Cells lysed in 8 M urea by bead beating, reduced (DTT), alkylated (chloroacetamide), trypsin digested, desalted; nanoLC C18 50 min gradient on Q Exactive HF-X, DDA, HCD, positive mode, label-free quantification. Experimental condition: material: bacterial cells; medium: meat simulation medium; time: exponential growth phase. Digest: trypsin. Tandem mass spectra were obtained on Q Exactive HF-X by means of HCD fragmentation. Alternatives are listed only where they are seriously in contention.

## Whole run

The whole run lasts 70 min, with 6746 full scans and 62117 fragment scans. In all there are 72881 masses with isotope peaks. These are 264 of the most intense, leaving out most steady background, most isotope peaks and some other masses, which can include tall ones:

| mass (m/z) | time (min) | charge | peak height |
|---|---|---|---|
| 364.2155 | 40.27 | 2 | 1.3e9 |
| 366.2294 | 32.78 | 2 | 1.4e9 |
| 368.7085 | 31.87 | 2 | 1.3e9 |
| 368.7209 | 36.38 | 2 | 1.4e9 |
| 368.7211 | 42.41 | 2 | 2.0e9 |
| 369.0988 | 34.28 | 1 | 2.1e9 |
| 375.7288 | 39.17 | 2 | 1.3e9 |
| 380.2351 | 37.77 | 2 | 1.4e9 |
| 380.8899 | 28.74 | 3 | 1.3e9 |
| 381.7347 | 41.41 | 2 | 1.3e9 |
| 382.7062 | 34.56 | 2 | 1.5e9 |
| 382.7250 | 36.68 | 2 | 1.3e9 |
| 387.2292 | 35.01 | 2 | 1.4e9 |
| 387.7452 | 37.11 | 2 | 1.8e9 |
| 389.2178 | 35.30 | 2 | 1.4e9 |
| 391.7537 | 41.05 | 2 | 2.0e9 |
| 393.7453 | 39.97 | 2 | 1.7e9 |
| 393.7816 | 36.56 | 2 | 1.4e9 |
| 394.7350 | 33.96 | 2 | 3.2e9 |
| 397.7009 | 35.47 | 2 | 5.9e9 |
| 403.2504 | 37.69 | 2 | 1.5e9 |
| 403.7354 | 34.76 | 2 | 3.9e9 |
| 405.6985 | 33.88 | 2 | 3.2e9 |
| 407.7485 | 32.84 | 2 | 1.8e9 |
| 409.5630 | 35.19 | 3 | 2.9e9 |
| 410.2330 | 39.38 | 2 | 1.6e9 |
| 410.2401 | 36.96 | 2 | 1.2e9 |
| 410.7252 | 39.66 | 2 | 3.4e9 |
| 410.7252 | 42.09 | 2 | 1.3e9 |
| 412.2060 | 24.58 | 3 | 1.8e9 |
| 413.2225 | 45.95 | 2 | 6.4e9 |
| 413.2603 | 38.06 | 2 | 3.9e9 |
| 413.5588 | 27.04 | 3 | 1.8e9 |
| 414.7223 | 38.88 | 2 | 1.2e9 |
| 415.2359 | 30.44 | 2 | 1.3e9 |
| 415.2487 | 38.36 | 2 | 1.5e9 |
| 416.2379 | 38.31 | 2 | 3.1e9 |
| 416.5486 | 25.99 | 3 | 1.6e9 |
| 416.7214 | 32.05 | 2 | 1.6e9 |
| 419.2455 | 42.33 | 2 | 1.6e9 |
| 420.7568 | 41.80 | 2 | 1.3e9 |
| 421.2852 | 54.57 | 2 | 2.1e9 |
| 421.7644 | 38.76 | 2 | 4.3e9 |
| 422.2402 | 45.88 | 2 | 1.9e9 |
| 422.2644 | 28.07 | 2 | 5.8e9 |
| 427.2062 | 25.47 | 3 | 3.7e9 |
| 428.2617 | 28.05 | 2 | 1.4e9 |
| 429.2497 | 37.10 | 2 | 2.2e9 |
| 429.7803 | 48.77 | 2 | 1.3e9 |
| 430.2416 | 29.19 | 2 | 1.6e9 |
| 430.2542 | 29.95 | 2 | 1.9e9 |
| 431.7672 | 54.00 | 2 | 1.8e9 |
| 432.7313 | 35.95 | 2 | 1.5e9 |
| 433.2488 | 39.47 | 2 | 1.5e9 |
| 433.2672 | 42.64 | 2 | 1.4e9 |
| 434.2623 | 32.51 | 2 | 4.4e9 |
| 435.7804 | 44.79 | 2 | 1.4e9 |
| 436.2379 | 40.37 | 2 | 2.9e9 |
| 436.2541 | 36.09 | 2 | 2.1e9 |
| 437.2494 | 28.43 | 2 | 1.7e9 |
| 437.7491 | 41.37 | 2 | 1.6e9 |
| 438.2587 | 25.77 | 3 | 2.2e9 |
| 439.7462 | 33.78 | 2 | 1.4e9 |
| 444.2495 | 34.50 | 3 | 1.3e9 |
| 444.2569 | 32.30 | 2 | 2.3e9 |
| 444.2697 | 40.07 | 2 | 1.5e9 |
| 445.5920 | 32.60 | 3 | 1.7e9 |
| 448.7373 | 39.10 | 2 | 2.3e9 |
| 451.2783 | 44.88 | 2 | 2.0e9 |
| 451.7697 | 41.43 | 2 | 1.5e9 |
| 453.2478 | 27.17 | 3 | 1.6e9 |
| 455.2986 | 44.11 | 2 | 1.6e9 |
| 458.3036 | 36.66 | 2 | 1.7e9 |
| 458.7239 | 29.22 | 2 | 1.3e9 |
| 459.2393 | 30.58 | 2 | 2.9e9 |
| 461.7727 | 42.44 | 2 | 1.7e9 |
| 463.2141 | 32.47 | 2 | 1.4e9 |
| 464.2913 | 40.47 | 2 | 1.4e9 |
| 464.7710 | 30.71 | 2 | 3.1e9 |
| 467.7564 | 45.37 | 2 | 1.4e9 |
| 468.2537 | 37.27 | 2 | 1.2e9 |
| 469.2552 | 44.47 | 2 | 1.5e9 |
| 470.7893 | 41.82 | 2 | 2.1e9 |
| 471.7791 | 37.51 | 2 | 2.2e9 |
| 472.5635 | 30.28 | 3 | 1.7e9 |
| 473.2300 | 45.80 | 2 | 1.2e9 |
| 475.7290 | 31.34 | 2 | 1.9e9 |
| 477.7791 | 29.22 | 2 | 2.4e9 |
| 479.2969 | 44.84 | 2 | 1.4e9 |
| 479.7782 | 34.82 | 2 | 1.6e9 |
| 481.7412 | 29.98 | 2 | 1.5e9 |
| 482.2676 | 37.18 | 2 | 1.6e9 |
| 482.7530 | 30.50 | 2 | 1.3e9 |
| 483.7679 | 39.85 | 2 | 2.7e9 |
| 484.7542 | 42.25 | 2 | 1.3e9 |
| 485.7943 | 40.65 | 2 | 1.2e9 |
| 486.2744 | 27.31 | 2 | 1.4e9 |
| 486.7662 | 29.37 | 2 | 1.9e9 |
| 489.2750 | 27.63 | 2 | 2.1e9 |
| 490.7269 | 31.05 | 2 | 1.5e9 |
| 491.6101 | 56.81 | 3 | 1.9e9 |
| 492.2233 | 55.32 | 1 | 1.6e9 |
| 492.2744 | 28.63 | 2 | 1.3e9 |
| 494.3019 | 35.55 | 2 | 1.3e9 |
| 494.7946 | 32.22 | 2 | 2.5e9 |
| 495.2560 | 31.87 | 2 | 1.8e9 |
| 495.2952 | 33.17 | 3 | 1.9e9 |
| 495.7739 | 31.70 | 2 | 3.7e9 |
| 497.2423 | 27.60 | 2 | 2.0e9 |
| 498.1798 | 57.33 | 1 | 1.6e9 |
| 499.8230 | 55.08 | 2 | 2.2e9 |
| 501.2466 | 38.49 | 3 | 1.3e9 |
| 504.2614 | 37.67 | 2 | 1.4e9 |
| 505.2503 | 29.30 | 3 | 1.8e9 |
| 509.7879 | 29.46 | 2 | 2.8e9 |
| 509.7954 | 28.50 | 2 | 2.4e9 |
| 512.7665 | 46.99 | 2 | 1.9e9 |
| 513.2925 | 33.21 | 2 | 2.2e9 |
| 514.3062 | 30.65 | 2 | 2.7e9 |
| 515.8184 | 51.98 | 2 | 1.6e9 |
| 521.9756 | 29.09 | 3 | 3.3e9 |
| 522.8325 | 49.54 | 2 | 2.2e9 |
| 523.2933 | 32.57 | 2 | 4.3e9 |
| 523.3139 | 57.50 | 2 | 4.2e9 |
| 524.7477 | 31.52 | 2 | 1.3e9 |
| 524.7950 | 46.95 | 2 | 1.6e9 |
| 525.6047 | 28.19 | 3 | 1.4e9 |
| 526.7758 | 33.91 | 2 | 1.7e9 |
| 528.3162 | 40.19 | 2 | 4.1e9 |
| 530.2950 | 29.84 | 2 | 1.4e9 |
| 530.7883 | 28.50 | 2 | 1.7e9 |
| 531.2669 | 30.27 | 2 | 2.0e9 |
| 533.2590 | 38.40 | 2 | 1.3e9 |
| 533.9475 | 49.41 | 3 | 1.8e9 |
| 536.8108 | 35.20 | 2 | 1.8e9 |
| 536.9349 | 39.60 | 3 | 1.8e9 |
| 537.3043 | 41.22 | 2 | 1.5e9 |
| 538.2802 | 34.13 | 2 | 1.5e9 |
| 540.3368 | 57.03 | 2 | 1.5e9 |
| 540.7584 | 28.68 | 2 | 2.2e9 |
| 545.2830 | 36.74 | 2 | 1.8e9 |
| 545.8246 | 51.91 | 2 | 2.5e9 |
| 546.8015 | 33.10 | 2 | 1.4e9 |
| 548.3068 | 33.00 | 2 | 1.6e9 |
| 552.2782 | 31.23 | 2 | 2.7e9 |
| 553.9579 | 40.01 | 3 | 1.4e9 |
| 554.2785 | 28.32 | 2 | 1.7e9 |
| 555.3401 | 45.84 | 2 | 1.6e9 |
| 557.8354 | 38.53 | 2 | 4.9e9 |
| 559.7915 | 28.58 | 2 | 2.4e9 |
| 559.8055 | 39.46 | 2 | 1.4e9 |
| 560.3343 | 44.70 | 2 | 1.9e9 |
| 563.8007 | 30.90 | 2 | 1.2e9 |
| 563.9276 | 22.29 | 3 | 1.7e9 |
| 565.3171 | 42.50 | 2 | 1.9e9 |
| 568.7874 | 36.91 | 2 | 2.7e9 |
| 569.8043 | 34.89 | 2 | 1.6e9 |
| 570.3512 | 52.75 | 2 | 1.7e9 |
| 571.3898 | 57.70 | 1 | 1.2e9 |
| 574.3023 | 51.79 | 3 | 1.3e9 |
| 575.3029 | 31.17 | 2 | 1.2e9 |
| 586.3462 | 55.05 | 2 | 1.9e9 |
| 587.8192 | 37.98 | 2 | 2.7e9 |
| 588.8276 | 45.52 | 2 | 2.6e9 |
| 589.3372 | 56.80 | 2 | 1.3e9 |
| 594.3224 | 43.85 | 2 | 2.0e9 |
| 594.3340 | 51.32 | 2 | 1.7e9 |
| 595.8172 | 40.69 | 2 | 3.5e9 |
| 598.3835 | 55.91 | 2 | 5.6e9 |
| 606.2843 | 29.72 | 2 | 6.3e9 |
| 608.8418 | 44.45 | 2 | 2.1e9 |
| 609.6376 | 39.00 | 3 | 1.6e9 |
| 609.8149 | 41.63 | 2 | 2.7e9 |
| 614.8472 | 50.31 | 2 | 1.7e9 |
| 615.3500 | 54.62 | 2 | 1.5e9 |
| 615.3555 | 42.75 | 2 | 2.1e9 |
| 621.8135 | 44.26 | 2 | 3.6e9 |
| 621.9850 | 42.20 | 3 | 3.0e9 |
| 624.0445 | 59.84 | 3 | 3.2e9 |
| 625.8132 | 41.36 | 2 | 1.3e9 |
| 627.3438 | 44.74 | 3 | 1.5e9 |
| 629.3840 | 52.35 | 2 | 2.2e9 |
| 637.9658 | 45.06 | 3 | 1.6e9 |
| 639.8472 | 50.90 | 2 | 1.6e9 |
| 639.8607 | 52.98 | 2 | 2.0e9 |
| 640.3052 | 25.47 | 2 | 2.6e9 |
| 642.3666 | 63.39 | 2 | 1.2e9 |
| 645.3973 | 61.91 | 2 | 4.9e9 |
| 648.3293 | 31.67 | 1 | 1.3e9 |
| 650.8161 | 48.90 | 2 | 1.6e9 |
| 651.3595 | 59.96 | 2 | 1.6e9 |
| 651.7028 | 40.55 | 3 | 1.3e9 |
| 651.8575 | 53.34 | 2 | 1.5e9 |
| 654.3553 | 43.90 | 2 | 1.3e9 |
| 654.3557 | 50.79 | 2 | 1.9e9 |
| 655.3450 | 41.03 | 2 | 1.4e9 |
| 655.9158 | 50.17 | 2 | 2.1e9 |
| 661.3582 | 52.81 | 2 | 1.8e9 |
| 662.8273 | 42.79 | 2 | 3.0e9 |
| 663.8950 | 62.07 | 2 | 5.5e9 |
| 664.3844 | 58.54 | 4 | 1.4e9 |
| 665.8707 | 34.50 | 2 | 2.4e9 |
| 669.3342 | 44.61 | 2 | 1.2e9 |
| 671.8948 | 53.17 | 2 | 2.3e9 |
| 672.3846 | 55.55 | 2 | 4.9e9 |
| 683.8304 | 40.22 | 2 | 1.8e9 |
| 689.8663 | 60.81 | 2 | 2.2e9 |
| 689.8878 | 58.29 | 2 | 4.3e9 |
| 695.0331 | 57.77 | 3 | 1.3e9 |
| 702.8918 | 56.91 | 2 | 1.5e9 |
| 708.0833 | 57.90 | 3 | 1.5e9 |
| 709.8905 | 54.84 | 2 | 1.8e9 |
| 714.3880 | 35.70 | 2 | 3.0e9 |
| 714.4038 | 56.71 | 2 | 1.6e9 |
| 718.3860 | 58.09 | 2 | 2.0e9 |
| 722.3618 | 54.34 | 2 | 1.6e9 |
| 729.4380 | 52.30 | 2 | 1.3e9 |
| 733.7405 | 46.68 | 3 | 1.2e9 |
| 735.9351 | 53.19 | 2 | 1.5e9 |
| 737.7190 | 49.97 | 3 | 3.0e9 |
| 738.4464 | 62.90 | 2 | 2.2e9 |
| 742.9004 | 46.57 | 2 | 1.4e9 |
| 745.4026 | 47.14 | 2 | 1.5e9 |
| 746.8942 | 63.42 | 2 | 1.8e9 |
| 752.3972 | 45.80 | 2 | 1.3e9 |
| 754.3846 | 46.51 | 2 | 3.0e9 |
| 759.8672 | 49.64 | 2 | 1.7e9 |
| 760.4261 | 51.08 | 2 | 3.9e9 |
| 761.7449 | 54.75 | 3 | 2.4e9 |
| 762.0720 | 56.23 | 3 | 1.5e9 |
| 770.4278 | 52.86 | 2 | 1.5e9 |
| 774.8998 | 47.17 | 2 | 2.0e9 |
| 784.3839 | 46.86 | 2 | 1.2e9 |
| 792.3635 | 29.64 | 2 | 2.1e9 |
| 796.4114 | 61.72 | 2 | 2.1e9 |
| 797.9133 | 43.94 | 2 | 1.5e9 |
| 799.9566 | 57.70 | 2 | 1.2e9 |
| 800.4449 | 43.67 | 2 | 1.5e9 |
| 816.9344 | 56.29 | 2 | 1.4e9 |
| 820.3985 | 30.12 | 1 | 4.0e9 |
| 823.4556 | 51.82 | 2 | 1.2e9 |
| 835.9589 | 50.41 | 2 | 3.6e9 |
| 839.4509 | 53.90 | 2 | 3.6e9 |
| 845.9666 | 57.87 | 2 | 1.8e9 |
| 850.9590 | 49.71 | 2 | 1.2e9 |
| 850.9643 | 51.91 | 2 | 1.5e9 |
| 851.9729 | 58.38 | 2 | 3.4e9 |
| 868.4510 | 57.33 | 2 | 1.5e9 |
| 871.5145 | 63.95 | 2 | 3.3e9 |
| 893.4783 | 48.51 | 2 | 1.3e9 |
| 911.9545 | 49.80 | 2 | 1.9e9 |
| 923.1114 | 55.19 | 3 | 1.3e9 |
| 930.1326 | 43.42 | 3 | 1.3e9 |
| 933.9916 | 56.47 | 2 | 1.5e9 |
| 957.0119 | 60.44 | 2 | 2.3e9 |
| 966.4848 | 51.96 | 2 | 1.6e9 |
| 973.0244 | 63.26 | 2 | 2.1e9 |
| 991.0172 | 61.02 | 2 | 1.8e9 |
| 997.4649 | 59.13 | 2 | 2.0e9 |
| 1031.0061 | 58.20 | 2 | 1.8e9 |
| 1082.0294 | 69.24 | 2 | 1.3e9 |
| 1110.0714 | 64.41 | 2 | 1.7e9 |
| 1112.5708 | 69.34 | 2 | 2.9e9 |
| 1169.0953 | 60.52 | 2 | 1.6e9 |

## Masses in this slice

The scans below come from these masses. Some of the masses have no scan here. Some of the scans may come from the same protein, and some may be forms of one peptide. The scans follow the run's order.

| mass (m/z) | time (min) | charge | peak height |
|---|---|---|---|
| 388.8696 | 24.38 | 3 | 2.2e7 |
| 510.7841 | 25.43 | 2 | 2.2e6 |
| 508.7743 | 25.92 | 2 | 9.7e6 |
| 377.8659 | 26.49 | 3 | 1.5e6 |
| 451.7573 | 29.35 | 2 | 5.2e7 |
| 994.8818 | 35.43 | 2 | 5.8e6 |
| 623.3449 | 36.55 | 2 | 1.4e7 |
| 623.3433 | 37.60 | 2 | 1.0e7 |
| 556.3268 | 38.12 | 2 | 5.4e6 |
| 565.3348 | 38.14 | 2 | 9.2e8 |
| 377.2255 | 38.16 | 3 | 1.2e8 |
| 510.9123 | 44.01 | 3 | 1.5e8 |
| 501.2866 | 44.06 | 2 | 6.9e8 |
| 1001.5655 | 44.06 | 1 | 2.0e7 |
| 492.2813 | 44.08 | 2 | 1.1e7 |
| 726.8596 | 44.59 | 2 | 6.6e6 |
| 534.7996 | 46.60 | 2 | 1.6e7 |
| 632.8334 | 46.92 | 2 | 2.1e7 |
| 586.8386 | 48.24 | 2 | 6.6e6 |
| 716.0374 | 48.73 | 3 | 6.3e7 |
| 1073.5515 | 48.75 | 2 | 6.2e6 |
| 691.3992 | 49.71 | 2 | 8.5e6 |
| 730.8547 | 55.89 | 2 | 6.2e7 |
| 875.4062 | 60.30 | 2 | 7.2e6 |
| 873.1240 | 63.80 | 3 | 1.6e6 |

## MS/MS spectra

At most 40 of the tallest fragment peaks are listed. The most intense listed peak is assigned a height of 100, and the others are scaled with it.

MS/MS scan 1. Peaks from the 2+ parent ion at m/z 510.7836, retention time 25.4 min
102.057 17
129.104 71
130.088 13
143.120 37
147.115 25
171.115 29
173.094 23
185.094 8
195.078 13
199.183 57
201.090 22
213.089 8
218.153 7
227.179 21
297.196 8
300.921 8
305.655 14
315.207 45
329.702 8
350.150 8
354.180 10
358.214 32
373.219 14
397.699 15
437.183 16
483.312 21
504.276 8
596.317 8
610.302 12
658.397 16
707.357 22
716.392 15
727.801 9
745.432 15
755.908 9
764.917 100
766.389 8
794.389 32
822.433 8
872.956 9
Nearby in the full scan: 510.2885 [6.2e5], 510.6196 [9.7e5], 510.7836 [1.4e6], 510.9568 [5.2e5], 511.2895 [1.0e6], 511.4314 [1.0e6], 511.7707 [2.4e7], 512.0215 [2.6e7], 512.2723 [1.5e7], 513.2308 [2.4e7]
Peak labels: 147.115 is y1 +K, 358.214 is y3 +PN, 610.302 is y5 +HD, 305.655 is y5²⁺, 707.357 is y6 +P, 354.180 is y6²⁺, 794.389 is y7 +S, 397.699 is y7²⁺, 227.179 is b2 +LI, 129.104 is y1-H2O, 130.088 is y1-NH3, 199.183 is a2, 350.150 is int PHD, 437.183 is int SPHD
Sequences that fit:
* LISPHDPNK, probability 99%
Protein: ABC transporter permease (CKN69_08170, A0A2R7ZZB8)

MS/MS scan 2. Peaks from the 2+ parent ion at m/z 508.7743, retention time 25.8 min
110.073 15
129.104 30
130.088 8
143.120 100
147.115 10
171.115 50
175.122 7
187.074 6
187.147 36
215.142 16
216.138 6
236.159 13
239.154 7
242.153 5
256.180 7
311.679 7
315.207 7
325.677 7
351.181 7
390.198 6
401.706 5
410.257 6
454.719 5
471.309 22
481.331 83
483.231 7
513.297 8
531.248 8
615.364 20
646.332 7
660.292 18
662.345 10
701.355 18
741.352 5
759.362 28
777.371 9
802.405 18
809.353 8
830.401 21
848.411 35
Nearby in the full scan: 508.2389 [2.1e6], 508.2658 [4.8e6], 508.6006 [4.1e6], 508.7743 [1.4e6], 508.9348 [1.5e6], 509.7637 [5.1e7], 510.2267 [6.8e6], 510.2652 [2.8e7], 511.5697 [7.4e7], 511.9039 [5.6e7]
Peak labels: 147.115 is y1 +K, 701.355 is y6, 351.181 is y6²⁺, 802.405 is y7 +T, 401.706 is y7²⁺, 215.142 is b2 +TI, 129.104 is y1-H2O, 130.088 is y1-NH3, 187.147 is a2
Sequences that fit:
* TITPEEQAK, probability 90%
Protein: Helix-turn-helix domain-containing protein (RAK27_00650, A0AAW9JKU5)
Probably co-isolated: AVADSKEEVA (2+), giving 171.115 is b2, 242.153 is b3, 662.345 is y6, 777.371 is y7, 830.401 is b8, 848.411 is y8

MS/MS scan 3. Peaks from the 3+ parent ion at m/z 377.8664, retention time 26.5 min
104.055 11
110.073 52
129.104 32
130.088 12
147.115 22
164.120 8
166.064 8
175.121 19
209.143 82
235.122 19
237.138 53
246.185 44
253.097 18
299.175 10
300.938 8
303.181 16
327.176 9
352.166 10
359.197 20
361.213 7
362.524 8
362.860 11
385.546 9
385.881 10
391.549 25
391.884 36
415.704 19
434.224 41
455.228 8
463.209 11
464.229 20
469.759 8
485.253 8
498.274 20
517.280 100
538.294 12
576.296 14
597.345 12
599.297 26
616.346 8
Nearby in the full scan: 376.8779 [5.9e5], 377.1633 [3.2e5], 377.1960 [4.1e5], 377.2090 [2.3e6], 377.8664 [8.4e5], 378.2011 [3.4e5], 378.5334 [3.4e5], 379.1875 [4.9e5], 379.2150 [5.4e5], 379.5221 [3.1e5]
Peak labels: 175.121 is y1 +R, 303.181 is y2 +Q, 434.224 is y3 +M, 485.253 is b5, 599.297 is b6 +N, 104.055 is M immonium
Sequences that fit:
* GGRVDNVMQR, probability 90%
Protein: ABC transporter permease (CKN69_08170, A0A2R7ZZB8)

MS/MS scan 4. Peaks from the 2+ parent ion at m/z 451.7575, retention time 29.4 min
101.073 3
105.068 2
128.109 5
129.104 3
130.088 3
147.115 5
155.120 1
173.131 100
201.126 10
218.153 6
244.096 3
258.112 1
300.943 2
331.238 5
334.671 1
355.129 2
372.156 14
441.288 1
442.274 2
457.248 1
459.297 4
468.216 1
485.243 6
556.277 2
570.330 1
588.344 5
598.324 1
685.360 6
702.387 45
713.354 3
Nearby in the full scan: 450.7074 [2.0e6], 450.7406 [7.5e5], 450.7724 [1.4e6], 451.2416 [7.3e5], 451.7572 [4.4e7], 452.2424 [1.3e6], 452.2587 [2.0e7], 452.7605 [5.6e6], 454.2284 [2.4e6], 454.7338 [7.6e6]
Peak labels: 147.115 is y1 +K, 218.153 is y2 +A, 331.238 is y3 +I, 459.297 is y4 +Q, 588.344 is y5 +E, 702.387 is y6 +N, 201.126 is b2 +SI, 685.360 is b6, 129.104 is y1-H2O, 130.088 is y1-NH3, 441.288 is y4-H2O, 442.274 is y4-NH3, 570.330 is y5-H2O, 173.131 is a2, 244.096 is int NE, 258.112 is int EQ, 372.156 is int NEQ, 485.243 is int INEQ, 101.073 is Q immonium
Sequences that fit:
* SINEQIAK, probability 99%
Protein: Helix-turn-helix domain-containing protein (RAK27_00650, A0AAW9JKU5)

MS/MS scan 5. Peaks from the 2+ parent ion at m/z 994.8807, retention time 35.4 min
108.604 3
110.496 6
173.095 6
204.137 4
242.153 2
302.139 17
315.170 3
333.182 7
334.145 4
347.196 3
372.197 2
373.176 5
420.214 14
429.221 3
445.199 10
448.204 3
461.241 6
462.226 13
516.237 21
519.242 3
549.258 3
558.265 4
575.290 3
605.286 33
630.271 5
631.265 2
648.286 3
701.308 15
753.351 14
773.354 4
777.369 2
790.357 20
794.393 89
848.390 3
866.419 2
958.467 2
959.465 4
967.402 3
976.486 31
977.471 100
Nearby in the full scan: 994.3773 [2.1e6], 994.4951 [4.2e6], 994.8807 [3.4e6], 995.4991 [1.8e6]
Peak labels: none
Sequences that fit: unassigned

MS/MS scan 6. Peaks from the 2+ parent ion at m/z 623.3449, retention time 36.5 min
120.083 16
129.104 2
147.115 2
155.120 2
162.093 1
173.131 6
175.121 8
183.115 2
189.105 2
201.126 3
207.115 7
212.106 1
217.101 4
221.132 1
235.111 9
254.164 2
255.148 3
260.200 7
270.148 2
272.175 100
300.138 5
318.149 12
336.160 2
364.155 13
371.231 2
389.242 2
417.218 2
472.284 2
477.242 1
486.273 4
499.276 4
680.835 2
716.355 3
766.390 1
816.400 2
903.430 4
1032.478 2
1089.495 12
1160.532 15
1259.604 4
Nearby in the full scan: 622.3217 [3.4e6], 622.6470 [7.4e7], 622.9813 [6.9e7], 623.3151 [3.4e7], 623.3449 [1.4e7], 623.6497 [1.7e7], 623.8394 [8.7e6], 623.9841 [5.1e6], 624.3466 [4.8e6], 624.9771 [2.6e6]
Peak labels: 175.121 is y1 +R, 272.175 is y2 +P, 255.148 is y2-NH3, 212.106 is b2-H2O
Sequences that fit:
* QTVAYSNLPPR, probability 40%
* none of these, probability 60%
Protein: ABC transporter permease (CKN69_08170, A0A2R7ZZB8), if the peptide is right

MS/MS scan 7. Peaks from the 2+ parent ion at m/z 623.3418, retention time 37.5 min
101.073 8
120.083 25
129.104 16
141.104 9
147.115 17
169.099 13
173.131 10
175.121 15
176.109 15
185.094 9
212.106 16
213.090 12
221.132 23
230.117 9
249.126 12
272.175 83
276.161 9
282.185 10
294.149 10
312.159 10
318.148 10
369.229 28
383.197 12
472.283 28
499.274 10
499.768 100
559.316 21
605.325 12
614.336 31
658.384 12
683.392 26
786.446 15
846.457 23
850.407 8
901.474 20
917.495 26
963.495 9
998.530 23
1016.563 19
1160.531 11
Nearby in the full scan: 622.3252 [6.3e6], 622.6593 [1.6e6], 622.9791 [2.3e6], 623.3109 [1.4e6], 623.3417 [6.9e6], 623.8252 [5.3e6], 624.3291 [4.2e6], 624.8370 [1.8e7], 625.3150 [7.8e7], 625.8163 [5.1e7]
Peak labels: 175.121 is y1 +R, 272.175 is y2 +P, 369.229 is y3 +P, 683.392 is y6 +SNL, 846.457 is y7 +Y, 917.495 is y8 +A, 1016.563 is y9 +V, 559.316 is y10²⁺ +T, 230.117 is b2 +QT, 212.106 is b2-H2O, 213.090 is b2-NH3, 312.159 is b3-NH3, 383.197 is b4-NH3, 101.073 is a1, 614.336 is precursor-H2O²⁺
Sequences that fit:
* QTVAYSNLPPR, probability 99%
Protein: ABC transporter permease (CKN69_08170, A0A2R7ZZB8)

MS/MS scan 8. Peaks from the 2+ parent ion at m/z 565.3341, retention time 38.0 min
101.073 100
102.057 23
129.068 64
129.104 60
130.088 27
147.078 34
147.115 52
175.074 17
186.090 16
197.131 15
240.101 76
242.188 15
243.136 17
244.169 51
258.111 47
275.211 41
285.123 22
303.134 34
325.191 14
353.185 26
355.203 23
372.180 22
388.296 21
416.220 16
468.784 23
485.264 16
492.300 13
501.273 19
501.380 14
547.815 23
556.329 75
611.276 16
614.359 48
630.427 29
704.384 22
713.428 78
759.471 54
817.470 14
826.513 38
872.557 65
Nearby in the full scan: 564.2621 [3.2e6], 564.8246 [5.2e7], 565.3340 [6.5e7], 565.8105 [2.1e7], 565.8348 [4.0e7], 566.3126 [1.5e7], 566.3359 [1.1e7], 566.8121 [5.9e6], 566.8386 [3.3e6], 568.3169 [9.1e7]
Peak labels: 147.115 is y1 +K, 275.211 is y2 +K, 388.296 is y3 +I, 501.380 is y4 +I, 630.427 is y5 +E, 759.471 is y6 +E, 872.557 is y7 +L, 258.111 is b2 +EQ, 129.104 is y1-H2O, 130.088 is y1-NH3, 492.300 is y8-NH3²⁺, 240.101 is b2-H2O, 353.185 is b3-H2O, 611.276 is b5-H2O, 102.057 is a1, 556.329 is precursor-H2O²⁺, 242.188 is int IK, 243.136 is int LE, 372.180 is int LEE, 485.264 is int LEEI, 101.073 is Q immonium
Sequences that fit:
* EQLEEIIKK, probability 99%
Protein: Thioredoxin (trxA, A0A2R8A1R7)
Probably co-isolated: SSQIVLQEPK (2+), giving 175.074 is b2, 244.169 is y2, 303.134 is b3, 416.220 is b4, 501.273 is y4, 614.359 is y5, 713.428 is y6, 826.513 is y7

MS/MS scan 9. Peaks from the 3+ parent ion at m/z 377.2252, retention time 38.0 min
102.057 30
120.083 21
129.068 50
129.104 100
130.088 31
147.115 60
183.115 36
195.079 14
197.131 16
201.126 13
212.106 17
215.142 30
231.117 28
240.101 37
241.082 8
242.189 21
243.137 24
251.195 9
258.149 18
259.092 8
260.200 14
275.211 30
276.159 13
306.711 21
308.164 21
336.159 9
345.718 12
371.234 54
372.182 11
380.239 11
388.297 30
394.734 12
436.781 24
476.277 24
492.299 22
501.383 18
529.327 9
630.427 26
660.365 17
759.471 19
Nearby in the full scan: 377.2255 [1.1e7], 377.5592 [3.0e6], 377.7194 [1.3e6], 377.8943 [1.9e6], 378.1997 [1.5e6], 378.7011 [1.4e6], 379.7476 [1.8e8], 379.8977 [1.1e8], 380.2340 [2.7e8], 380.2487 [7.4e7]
Same neutral mass as scan 8, in a different charge state and at about the same time. Recurring here: scan 8's y1, y2, y3, y4, y5 and y6.
Peak labels: 147.115 is y1 +K, 275.211 is y2 +K, 388.297 is y3 +I, 501.383 is y4 +I, 251.195 is y4²⁺, 630.427 is y5 +E, 759.471 is y6 +E, 380.239 is y6²⁺, 436.781 is y7²⁺ +L, 129.104 is y1-H2O, 130.088 is y1-NH3, 306.711 is y5-H2O²⁺, 371.234 is y6-H2O²⁺, 492.299 is y8-NH3²⁺, 240.101 is b2-H2O, 241.082 is b2-NH3, 102.057 is a1, 215.142 is int LE-CO, 242.189 is int IK, 243.137 is int LE, 372.182 is int LEE
Sequences that fit:
* EQLEEIIKK, probability 99%
Protein: Thioredoxin (trxA, A0A2R8A1R7)

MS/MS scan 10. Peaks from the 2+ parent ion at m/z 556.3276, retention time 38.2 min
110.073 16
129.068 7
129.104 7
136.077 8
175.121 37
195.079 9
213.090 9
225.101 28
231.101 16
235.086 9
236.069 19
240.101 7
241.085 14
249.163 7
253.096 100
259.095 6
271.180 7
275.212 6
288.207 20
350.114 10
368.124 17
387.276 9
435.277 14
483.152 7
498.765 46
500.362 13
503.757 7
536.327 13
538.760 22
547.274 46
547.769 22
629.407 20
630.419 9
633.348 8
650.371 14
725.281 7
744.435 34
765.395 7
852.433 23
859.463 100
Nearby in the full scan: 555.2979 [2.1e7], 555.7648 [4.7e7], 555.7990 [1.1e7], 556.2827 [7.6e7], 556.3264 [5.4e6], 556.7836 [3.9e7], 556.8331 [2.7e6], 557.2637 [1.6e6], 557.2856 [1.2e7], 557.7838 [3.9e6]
Peak labels: none
Sequences that fit: unidentified

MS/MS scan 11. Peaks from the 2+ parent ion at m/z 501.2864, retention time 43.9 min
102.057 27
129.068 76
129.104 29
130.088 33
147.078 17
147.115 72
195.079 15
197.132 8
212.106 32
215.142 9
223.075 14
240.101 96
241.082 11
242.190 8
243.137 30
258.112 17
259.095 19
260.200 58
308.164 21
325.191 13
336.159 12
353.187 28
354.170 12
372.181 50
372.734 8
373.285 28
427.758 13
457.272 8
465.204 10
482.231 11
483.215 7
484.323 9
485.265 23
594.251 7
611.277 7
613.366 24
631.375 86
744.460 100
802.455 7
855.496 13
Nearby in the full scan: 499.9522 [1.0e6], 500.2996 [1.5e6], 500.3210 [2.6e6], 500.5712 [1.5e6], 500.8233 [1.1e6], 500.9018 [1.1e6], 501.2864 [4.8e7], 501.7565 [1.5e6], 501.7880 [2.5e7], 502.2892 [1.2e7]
Against scan 8, the neutral mass is about 128.10 Da lighter. The peaks in common include that scan's b2 and y1. Shifted by that mass: that scan's y3 to 260.200 (y2 here), y4 to 373.285 (y3 here), y6 to 631.375 (y5 here), y7 to 744.460 (y6 here).
Peak labels: 147.115 is y1 +K, 260.200 is y2 +I, 373.285 is y3 +I, 631.375 is y5 +EE, 744.460 is y6 +L, 372.734 is y6²⁺, 258.112 is b2 +EQ, 129.104 is y1-H2O, 130.088 is y1-NH3, 242.190 is y2-H2O, 484.323 is y4-H2O, 613.366 is y5-H2O, 855.496 is y7-NH3, 427.758 is y7-H2O²⁺, 240.101 is b2-H2O, 241.082 is b2-NH3, 353.187 is b3-H2O, 354.170 is b3-NH3, 482.231 is b4-H2O, 483.215 is b4-NH3, 611.277 is b5-H2O, 102.057 is a1, 215.142 is int LE-CO, 243.137 is int LE, 259.095 is int EE, 372.181 is int LEE, 485.265 is int LEEI
Sequences that fit:
* EQLEEIIK, probability 99%
Protein: Thioredoxin (trxA, A0A2R8A1R7)

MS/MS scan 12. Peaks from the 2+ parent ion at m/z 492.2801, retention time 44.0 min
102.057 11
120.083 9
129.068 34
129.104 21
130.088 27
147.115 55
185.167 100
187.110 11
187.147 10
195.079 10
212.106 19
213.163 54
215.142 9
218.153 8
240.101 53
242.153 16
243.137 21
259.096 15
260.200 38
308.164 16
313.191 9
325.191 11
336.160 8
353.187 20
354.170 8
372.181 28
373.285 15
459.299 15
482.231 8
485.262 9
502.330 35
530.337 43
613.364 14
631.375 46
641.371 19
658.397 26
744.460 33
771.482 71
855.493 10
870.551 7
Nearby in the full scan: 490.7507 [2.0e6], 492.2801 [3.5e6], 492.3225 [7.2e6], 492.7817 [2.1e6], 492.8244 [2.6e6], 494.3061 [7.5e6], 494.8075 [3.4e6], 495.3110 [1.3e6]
Compared with scan 11, the neutral mass is about 18.01 Da lighter. Recurring here: scan 11's y1, y2, y3, y5 and y6. Shifted by that mass: that scan's b2 to 240.101.
Peak labels: 147.115 is y1 +K, 260.200 is y2 +I, 373.285 is y3 +I, 502.330 is y4 +E, 631.375 is y5 +E, 744.460 is y6 +L, 240.101 is b2 +(pyro)-EQ, 353.187 is b3 +L, 482.231 is b4 +E, 129.104 is y1-H2O, 130.088 is y1-NH3, 613.364 is y5-H2O, 855.493 is y7-NH3, 336.160 is b3-NH3, 212.106 is a2, 325.191 is a3, 215.142 is int LE-CO, 242.153 is int QL, 243.137 is int LE, 259.096 is int EE, 354.170 is int LEE-H2O, 372.181 is int LEE, 102.057 is E immonium
Sequences that fit:
* (pyro)-EQLEEIIK, probability 75%
* none of these, probability 25%
Protein: Thioredoxin (trxA, A0A2R8A1R7), if the peptide is right

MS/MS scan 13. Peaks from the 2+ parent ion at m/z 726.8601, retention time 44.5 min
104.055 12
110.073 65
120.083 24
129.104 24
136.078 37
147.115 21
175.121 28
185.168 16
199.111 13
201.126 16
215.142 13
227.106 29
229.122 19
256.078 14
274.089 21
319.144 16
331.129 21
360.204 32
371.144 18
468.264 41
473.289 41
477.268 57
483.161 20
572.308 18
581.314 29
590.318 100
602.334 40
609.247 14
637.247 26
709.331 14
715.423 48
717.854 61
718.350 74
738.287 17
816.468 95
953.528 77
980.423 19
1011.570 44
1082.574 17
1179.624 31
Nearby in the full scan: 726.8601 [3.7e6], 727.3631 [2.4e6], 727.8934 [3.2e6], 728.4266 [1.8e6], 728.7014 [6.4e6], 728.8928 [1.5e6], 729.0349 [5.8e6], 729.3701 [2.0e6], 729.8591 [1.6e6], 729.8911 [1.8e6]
Peak labels: none
Sequences that fit: none found

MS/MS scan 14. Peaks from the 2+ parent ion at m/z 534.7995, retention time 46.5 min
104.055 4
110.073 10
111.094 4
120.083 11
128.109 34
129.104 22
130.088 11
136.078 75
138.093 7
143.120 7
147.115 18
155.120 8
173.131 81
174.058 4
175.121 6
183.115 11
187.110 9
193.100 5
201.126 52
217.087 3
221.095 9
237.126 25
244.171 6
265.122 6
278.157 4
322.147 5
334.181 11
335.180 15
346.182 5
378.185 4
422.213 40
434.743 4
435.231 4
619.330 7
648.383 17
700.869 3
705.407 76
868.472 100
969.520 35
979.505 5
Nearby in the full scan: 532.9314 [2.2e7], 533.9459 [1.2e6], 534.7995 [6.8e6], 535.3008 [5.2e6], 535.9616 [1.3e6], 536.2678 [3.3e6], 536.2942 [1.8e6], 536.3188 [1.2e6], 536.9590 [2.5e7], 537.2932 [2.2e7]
Peak labels: 147.115 is y1 +K, 278.157 is y2 +M, 335.180 is y3 +G, 422.213 is y4 +S, 648.383 is y6 +LI, 705.407 is y7 +G, 868.472 is y8 +Y, 434.743 is y8²⁺, 969.520 is y9 +T, 201.126 is b2 +VT, 129.104 is y1-H2O, 130.088 is y1-NH3, 183.115 is b2-H2O, 346.182 is b3-H2O, 173.131 is a2, 193.100 is int YG-CO, 221.095 is int YG, 237.126 is int TY-CO, 265.122 is int TY, 322.147 is int TYG, 334.181 is int YGL, 435.231 is int TYGL, 104.055 is M immonium, 136.078 is Y immonium
Sequences that fit:
* VTYGLISGMK, probability 99%
Protein: ABC transporter permease (CKN69_08170, A0A2R7ZZB8)

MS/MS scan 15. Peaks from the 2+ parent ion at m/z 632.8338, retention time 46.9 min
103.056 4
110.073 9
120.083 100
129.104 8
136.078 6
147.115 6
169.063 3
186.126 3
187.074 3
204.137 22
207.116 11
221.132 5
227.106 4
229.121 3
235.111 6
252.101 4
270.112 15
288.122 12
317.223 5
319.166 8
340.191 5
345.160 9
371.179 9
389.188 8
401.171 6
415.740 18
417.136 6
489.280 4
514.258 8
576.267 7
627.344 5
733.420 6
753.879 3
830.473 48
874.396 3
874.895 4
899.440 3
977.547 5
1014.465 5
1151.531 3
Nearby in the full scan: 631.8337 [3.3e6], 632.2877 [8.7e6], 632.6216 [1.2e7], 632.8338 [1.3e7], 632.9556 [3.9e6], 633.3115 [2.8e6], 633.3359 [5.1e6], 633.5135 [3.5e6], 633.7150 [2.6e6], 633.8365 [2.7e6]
Peak labels: 147.115 is y1 +K, 204.137 is y2 +G, 317.223 is y3 +I, 733.420 is y7, 830.473 is y8 +P, 415.740 is y8²⁺, 977.547 is y9 +F, 489.280 is y9²⁺, 187.074 is b2 +EG, 288.122 is b3 +T, 129.104 is y1-H2O, 186.126 is y2-H2O, 169.063 is b2-H2O, 270.112 is b3-H2O, 229.121 is int DI, 401.171 is int PTSD, 514.258 is int PTSDI, 627.344 is int PTSDII, 120.083 is F immonium
Sequences that fit:
* EGTFPTSDIIGK, probability 99%
Protein: Helix-turn-helix domain-containing protein (RAK27_00650, A0AAW9JKU5)

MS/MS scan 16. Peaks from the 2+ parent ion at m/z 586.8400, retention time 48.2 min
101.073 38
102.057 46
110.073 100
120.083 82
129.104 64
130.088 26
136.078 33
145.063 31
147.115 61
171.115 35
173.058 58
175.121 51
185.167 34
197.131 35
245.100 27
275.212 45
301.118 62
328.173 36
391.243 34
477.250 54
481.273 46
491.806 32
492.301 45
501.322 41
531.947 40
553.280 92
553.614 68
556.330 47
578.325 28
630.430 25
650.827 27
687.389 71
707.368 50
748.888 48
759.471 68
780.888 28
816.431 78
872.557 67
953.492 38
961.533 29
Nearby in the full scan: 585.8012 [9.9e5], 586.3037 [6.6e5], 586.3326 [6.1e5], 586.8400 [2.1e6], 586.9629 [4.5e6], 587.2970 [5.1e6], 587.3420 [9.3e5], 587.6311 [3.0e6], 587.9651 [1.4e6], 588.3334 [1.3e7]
Relative to scan 9, the neutral mass is about 43.01 Da heavier. Recurring here: that scan's y1, y2, y5 and y6.
Peak labels: 147.115 is y1 +K, 275.212 is y2 +K, 630.430 is y5 +EII, 759.471 is y6 +E, 872.557 is y7 +L, 173.058 is b1 +(carb)-E, 301.118 is b2 +Q, 129.104 is y1-H2O, 130.088 is y1-NH3, 491.806 is y8-H2O²⁺, 492.301 is y8-NH3²⁺, 145.063 is a1, 578.325 is precursor-NH3²⁺, 101.073 is Q immonium, 102.057 is E immonium
Sequences that fit:
* (carb)-EQLEEIIKK, probability 90%
Protein: Thioredoxin (trxA, A0A2R8A1R7)

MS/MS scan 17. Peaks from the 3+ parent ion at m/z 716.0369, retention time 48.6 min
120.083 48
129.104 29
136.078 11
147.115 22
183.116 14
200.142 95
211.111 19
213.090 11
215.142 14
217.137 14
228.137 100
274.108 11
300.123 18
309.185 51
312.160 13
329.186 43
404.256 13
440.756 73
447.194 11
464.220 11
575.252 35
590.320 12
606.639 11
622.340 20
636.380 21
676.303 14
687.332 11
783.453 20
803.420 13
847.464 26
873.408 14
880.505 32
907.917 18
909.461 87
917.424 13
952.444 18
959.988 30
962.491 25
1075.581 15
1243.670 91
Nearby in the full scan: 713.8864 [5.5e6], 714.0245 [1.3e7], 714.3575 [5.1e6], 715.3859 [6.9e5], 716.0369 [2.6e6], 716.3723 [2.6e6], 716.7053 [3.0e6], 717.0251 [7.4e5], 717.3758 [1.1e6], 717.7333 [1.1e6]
Peak labels: 147.115 is y1 +K, 404.256 is y3 +KE, 590.320 is y5 +AD, 847.464 is y8 +SGL, 962.491 is y9 +D, 1075.581 is y10 +L, 1243.670 is y12 +PA, 622.340 is y12²⁺, 803.420 is y15²⁺ +SFQ, 909.461 is y17²⁺ +PD, 606.639 is y17³⁺, 959.988 is y18²⁺ +T, 228.137 is b2 +NL, 329.186 is b3 +T, 129.104 is y1-H2O, 211.111 is b2-NH3, 312.160 is b3-NH3, 200.142 is a2, 213.090 is int PD, 215.142 is int LT, 300.123 is int PDS, 447.194 is int PDSF, 575.252 is int PDSFQ, 120.083 is F immonium
Sequences that fit:
* NLTPDSFQPALDSGLADKEK, probability 99%
Protein: ABC transporter permease (CKN69_08170, A0A2R7ZZB8)

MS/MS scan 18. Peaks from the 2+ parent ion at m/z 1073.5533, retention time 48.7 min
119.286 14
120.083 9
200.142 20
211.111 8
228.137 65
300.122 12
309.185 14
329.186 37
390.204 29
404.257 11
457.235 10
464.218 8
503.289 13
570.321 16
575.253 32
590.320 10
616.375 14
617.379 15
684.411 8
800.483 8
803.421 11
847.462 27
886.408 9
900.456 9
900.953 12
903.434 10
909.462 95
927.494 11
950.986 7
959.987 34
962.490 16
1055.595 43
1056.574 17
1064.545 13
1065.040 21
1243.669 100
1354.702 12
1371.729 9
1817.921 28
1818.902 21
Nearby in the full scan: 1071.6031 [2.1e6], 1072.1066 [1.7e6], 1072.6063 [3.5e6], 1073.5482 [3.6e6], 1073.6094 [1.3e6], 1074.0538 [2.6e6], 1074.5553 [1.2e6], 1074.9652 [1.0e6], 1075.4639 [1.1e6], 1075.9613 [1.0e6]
The same neutral mass as scan 17, at another charge and at about the same time. The peaks in common include scan 17's y3, y5, y8, y9, y12, y15²⁺, y17²⁺ and y18²⁺.
Peak labels: 404.257 is y3 +KEK, 590.320 is y5 +AD, 847.462 is y8 +SGL, 962.490 is y9 +D, 1243.669 is y12 +PAL, 1371.729 is y13 +Q, 803.421 is y15²⁺ +SF, 1817.921 is y17 +PD, 909.462 is y17²⁺, 959.987 is y18²⁺ +T, 228.137 is b2 +NL, 329.186 is b3 +T, 903.434 is b8, 1354.702 is y13-NH3, 900.456 is y17-H2O²⁺, 900.953 is y17-NH3²⁺, 950.986 is y18-H2O²⁺, 211.111 is b2-NH3, 886.408 is b8-NH3, 200.142 is a2, 1064.545 is precursor-H2O²⁺, 1065.040 is precursor-NH3²⁺, 300.122 is int PDS, 575.253 is int PDSFQ, 120.083 is F immonium
Sequences that fit:
* NLTPDSFQPALDSGLADKEK, probability 90%
Protein: ABC transporter permease (CKN69_08170, A0A2R7ZZB8)

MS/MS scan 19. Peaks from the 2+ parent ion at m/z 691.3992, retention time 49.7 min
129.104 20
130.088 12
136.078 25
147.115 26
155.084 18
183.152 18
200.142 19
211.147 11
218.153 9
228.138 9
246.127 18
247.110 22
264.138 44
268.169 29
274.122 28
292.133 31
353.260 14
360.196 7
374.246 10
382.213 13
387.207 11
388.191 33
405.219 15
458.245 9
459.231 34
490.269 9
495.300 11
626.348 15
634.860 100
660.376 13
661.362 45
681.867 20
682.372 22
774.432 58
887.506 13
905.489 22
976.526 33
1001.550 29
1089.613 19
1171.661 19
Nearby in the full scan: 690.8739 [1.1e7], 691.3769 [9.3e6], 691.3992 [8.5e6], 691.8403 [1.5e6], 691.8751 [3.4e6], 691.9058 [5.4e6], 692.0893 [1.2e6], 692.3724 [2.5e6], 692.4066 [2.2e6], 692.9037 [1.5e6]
Peak labels: 147.115 is y1 +K, 218.153 is y2 +A, 490.269 is y5 +NGT, 660.376 is y7 +GL, 887.506 is y9 +IN, 1001.550 is y10 +N, 1171.661 is y12 +GI, 634.860 is y13²⁺ +P, 211.147 is b2 +IP, 268.169 is b3 +G, 495.300 is b5 +IN, 129.104 is y1-H2O, 130.088 is y1-NH3, 200.142 is y2-H2O, 626.348 is y13-NH3²⁺, 183.152 is a2, 382.213 is int PGIN
Sequences that fit:
* IPGININGLNGTAK, probability 90%
Protein: ABC transporter permease (CKN69_08170, A0A2R7ZZB8)
Probably co-isolated: QYIAMLGTENIK (2+), giving 292.133 is b2, 374.246 is y3, 405.219 is b3, 661.362 is y6, 905.489 is y8, 976.526 is y9, 1089.613 is y10

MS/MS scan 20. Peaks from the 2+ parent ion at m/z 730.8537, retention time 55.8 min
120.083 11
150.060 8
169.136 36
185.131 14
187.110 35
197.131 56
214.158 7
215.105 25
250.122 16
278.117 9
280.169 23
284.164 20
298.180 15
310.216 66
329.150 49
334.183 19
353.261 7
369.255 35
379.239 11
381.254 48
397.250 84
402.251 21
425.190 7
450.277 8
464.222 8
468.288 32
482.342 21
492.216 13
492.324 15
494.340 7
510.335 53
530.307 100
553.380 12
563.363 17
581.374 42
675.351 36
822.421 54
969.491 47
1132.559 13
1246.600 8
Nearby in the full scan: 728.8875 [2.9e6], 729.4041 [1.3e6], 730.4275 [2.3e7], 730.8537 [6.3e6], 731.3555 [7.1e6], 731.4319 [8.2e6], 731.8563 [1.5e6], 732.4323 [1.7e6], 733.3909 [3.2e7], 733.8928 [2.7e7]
Peak labels: 402.251 is y4, 675.351 is y7 +GTD, 822.421 is y8 +F, 969.491 is y9 +F, 1132.559 is y10 +Y, 1246.600 is y11 +N, 215.105 is b2 +DV, 329.150 is b3 +N, 492.216 is b4 +Y, 187.110 is a2, 464.222 is a4, 425.190 is int NYF, 120.083 is F immonium
Sequences that fit:
* DVNYFFGTDGLGR, probability 99%
Protein: ABC transporter permease (CKN69_08170, A0A2R7ZZB8)

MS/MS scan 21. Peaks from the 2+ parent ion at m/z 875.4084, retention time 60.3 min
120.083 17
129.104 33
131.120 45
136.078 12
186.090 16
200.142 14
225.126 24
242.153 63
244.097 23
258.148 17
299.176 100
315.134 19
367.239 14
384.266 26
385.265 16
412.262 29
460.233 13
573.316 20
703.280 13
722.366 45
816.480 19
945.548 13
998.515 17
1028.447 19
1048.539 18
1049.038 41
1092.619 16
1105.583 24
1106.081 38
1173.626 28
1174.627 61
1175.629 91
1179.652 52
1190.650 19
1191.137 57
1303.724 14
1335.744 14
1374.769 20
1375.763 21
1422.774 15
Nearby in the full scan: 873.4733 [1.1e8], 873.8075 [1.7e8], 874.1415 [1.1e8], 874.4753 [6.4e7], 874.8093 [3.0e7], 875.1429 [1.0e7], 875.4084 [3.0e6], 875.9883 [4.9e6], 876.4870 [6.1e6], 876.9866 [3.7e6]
Peak labels: 722.366 is y7, 703.280 is b6, 1028.447 is b9 +PEV, 120.083 is F immonium
Sequences that fit:
* MDVDQNPEVPASFGIM, probability 60%
* none of these, probability 40%
Protein: Thioredoxin (trxA, A0A2R8A1R7), if the peptide is right

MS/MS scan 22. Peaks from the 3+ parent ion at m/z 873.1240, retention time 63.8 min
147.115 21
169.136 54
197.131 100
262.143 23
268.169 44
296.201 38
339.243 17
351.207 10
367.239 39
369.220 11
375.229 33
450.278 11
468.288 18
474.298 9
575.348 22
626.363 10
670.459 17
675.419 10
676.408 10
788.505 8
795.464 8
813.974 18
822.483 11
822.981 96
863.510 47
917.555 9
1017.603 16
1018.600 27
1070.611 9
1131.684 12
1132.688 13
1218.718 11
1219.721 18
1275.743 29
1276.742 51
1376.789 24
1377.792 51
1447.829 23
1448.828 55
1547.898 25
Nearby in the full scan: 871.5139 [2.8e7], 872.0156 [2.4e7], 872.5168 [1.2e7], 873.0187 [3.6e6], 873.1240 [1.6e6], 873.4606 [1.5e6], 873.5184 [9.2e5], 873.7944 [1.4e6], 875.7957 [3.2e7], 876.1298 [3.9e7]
Peak labels: 147.115 is y1 +K, 670.459 is y6, 1017.603 is y9 +M(ox)SI, 795.464 is y15²⁺
Sequences that fit:
* MDVDQNPEVPASFGIM(ox)SIPTLLVK, probability 60%
* none of these, probability 40%
Protein: Thioredoxin (trxA, A0A2R8A1R7), if the peptide is right

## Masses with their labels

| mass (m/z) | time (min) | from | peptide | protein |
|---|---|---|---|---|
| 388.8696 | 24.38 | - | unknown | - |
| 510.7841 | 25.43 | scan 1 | LISPHDPNK | ABC transporter permease (A0A2R7ZZB8) |
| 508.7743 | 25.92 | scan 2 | TITPEEQAK | Helix-turn-helix domain-containing protein (A0AAW9JKU5) |
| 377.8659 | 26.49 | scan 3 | GGRVDNVMQR | ABC transporter permease (A0A2R7ZZB8) |
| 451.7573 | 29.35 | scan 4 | SINEQIAK | Helix-turn-helix domain-containing protein (A0AAW9JKU5) |
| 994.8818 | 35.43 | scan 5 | unknown | - |
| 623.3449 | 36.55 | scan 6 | QTVAYSNLPPR (only a guess) | ABC transporter permease (A0A2R7ZZB8), if the peptide is right |
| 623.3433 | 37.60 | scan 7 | QTVAYSNLPPR | ABC transporter permease (A0A2R7ZZB8) |
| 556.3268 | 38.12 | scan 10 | unknown | - |
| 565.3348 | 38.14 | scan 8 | EQLEEIIKK | trxA |
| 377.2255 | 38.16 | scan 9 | EQLEEIIKK | trxA |
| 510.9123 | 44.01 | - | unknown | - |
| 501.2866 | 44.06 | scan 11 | EQLEEIIK | trxA |
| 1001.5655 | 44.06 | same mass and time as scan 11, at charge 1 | EQLEEIIK | trxA |
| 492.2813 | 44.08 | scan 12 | (pyro)-EQLEEIIK (uncertain) | trxA, if the peptide is right |
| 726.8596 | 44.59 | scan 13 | unknown | - |
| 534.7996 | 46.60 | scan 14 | VTYGLISGMK | ABC transporter permease (A0A2R7ZZB8) |
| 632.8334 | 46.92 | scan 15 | EGTFPTSDIIGK | Helix-turn-helix domain-containing protein (A0AAW9JKU5) |
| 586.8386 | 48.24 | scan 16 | (carb)-EQLEEIIKK | trxA |
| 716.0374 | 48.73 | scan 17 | NLTPDSFQPALDSGLADKEK | ABC transporter permease (A0A2R7ZZB8) |
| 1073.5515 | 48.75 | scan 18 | NLTPDSFQPALDSGLADKEK | ABC transporter permease (A0A2R7ZZB8) |
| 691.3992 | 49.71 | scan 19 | IPGININGLNGTAK | ABC transporter permease (A0A2R7ZZB8) |
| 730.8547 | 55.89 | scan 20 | DVNYFFGTDGLGR | ABC transporter permease (A0A2R7ZZB8) |
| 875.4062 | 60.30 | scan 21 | MDVDQNPEVPASFGIM (uncertain) | trxA, if the peptide is right |
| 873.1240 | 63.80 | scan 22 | MDVDQNPEVPASFGIM(ox)SIPTLLVK (uncertain) | trxA, if the peptide is right |

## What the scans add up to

- Scans 1, 3, 7, 14, 17, 18, 19 and 20: 7 peptides of ABC transporter permease (CKN69_08170, A0A2R7ZZB8). These scans cover residues 14-33, 74-107, 124-136 and 165-184 of its 348 residues. Scan 6 may belong here too.
- Scans 2, 4 and 15: 3 peptides of Helix-turn-helix domain-containing protein (RAK27_00650, A0AAW9JKU5). These scans cover residues 43-54, 127-135 and 159-166 of its 171 residues.
- Scans 8, 9, 11 and 16: 2 peptides of Thioredoxin (trxA, A0A2R8A1R7). These scans cover residues 93-101 of its 103 residues. Scans 12, 21 and 22 may belong here too.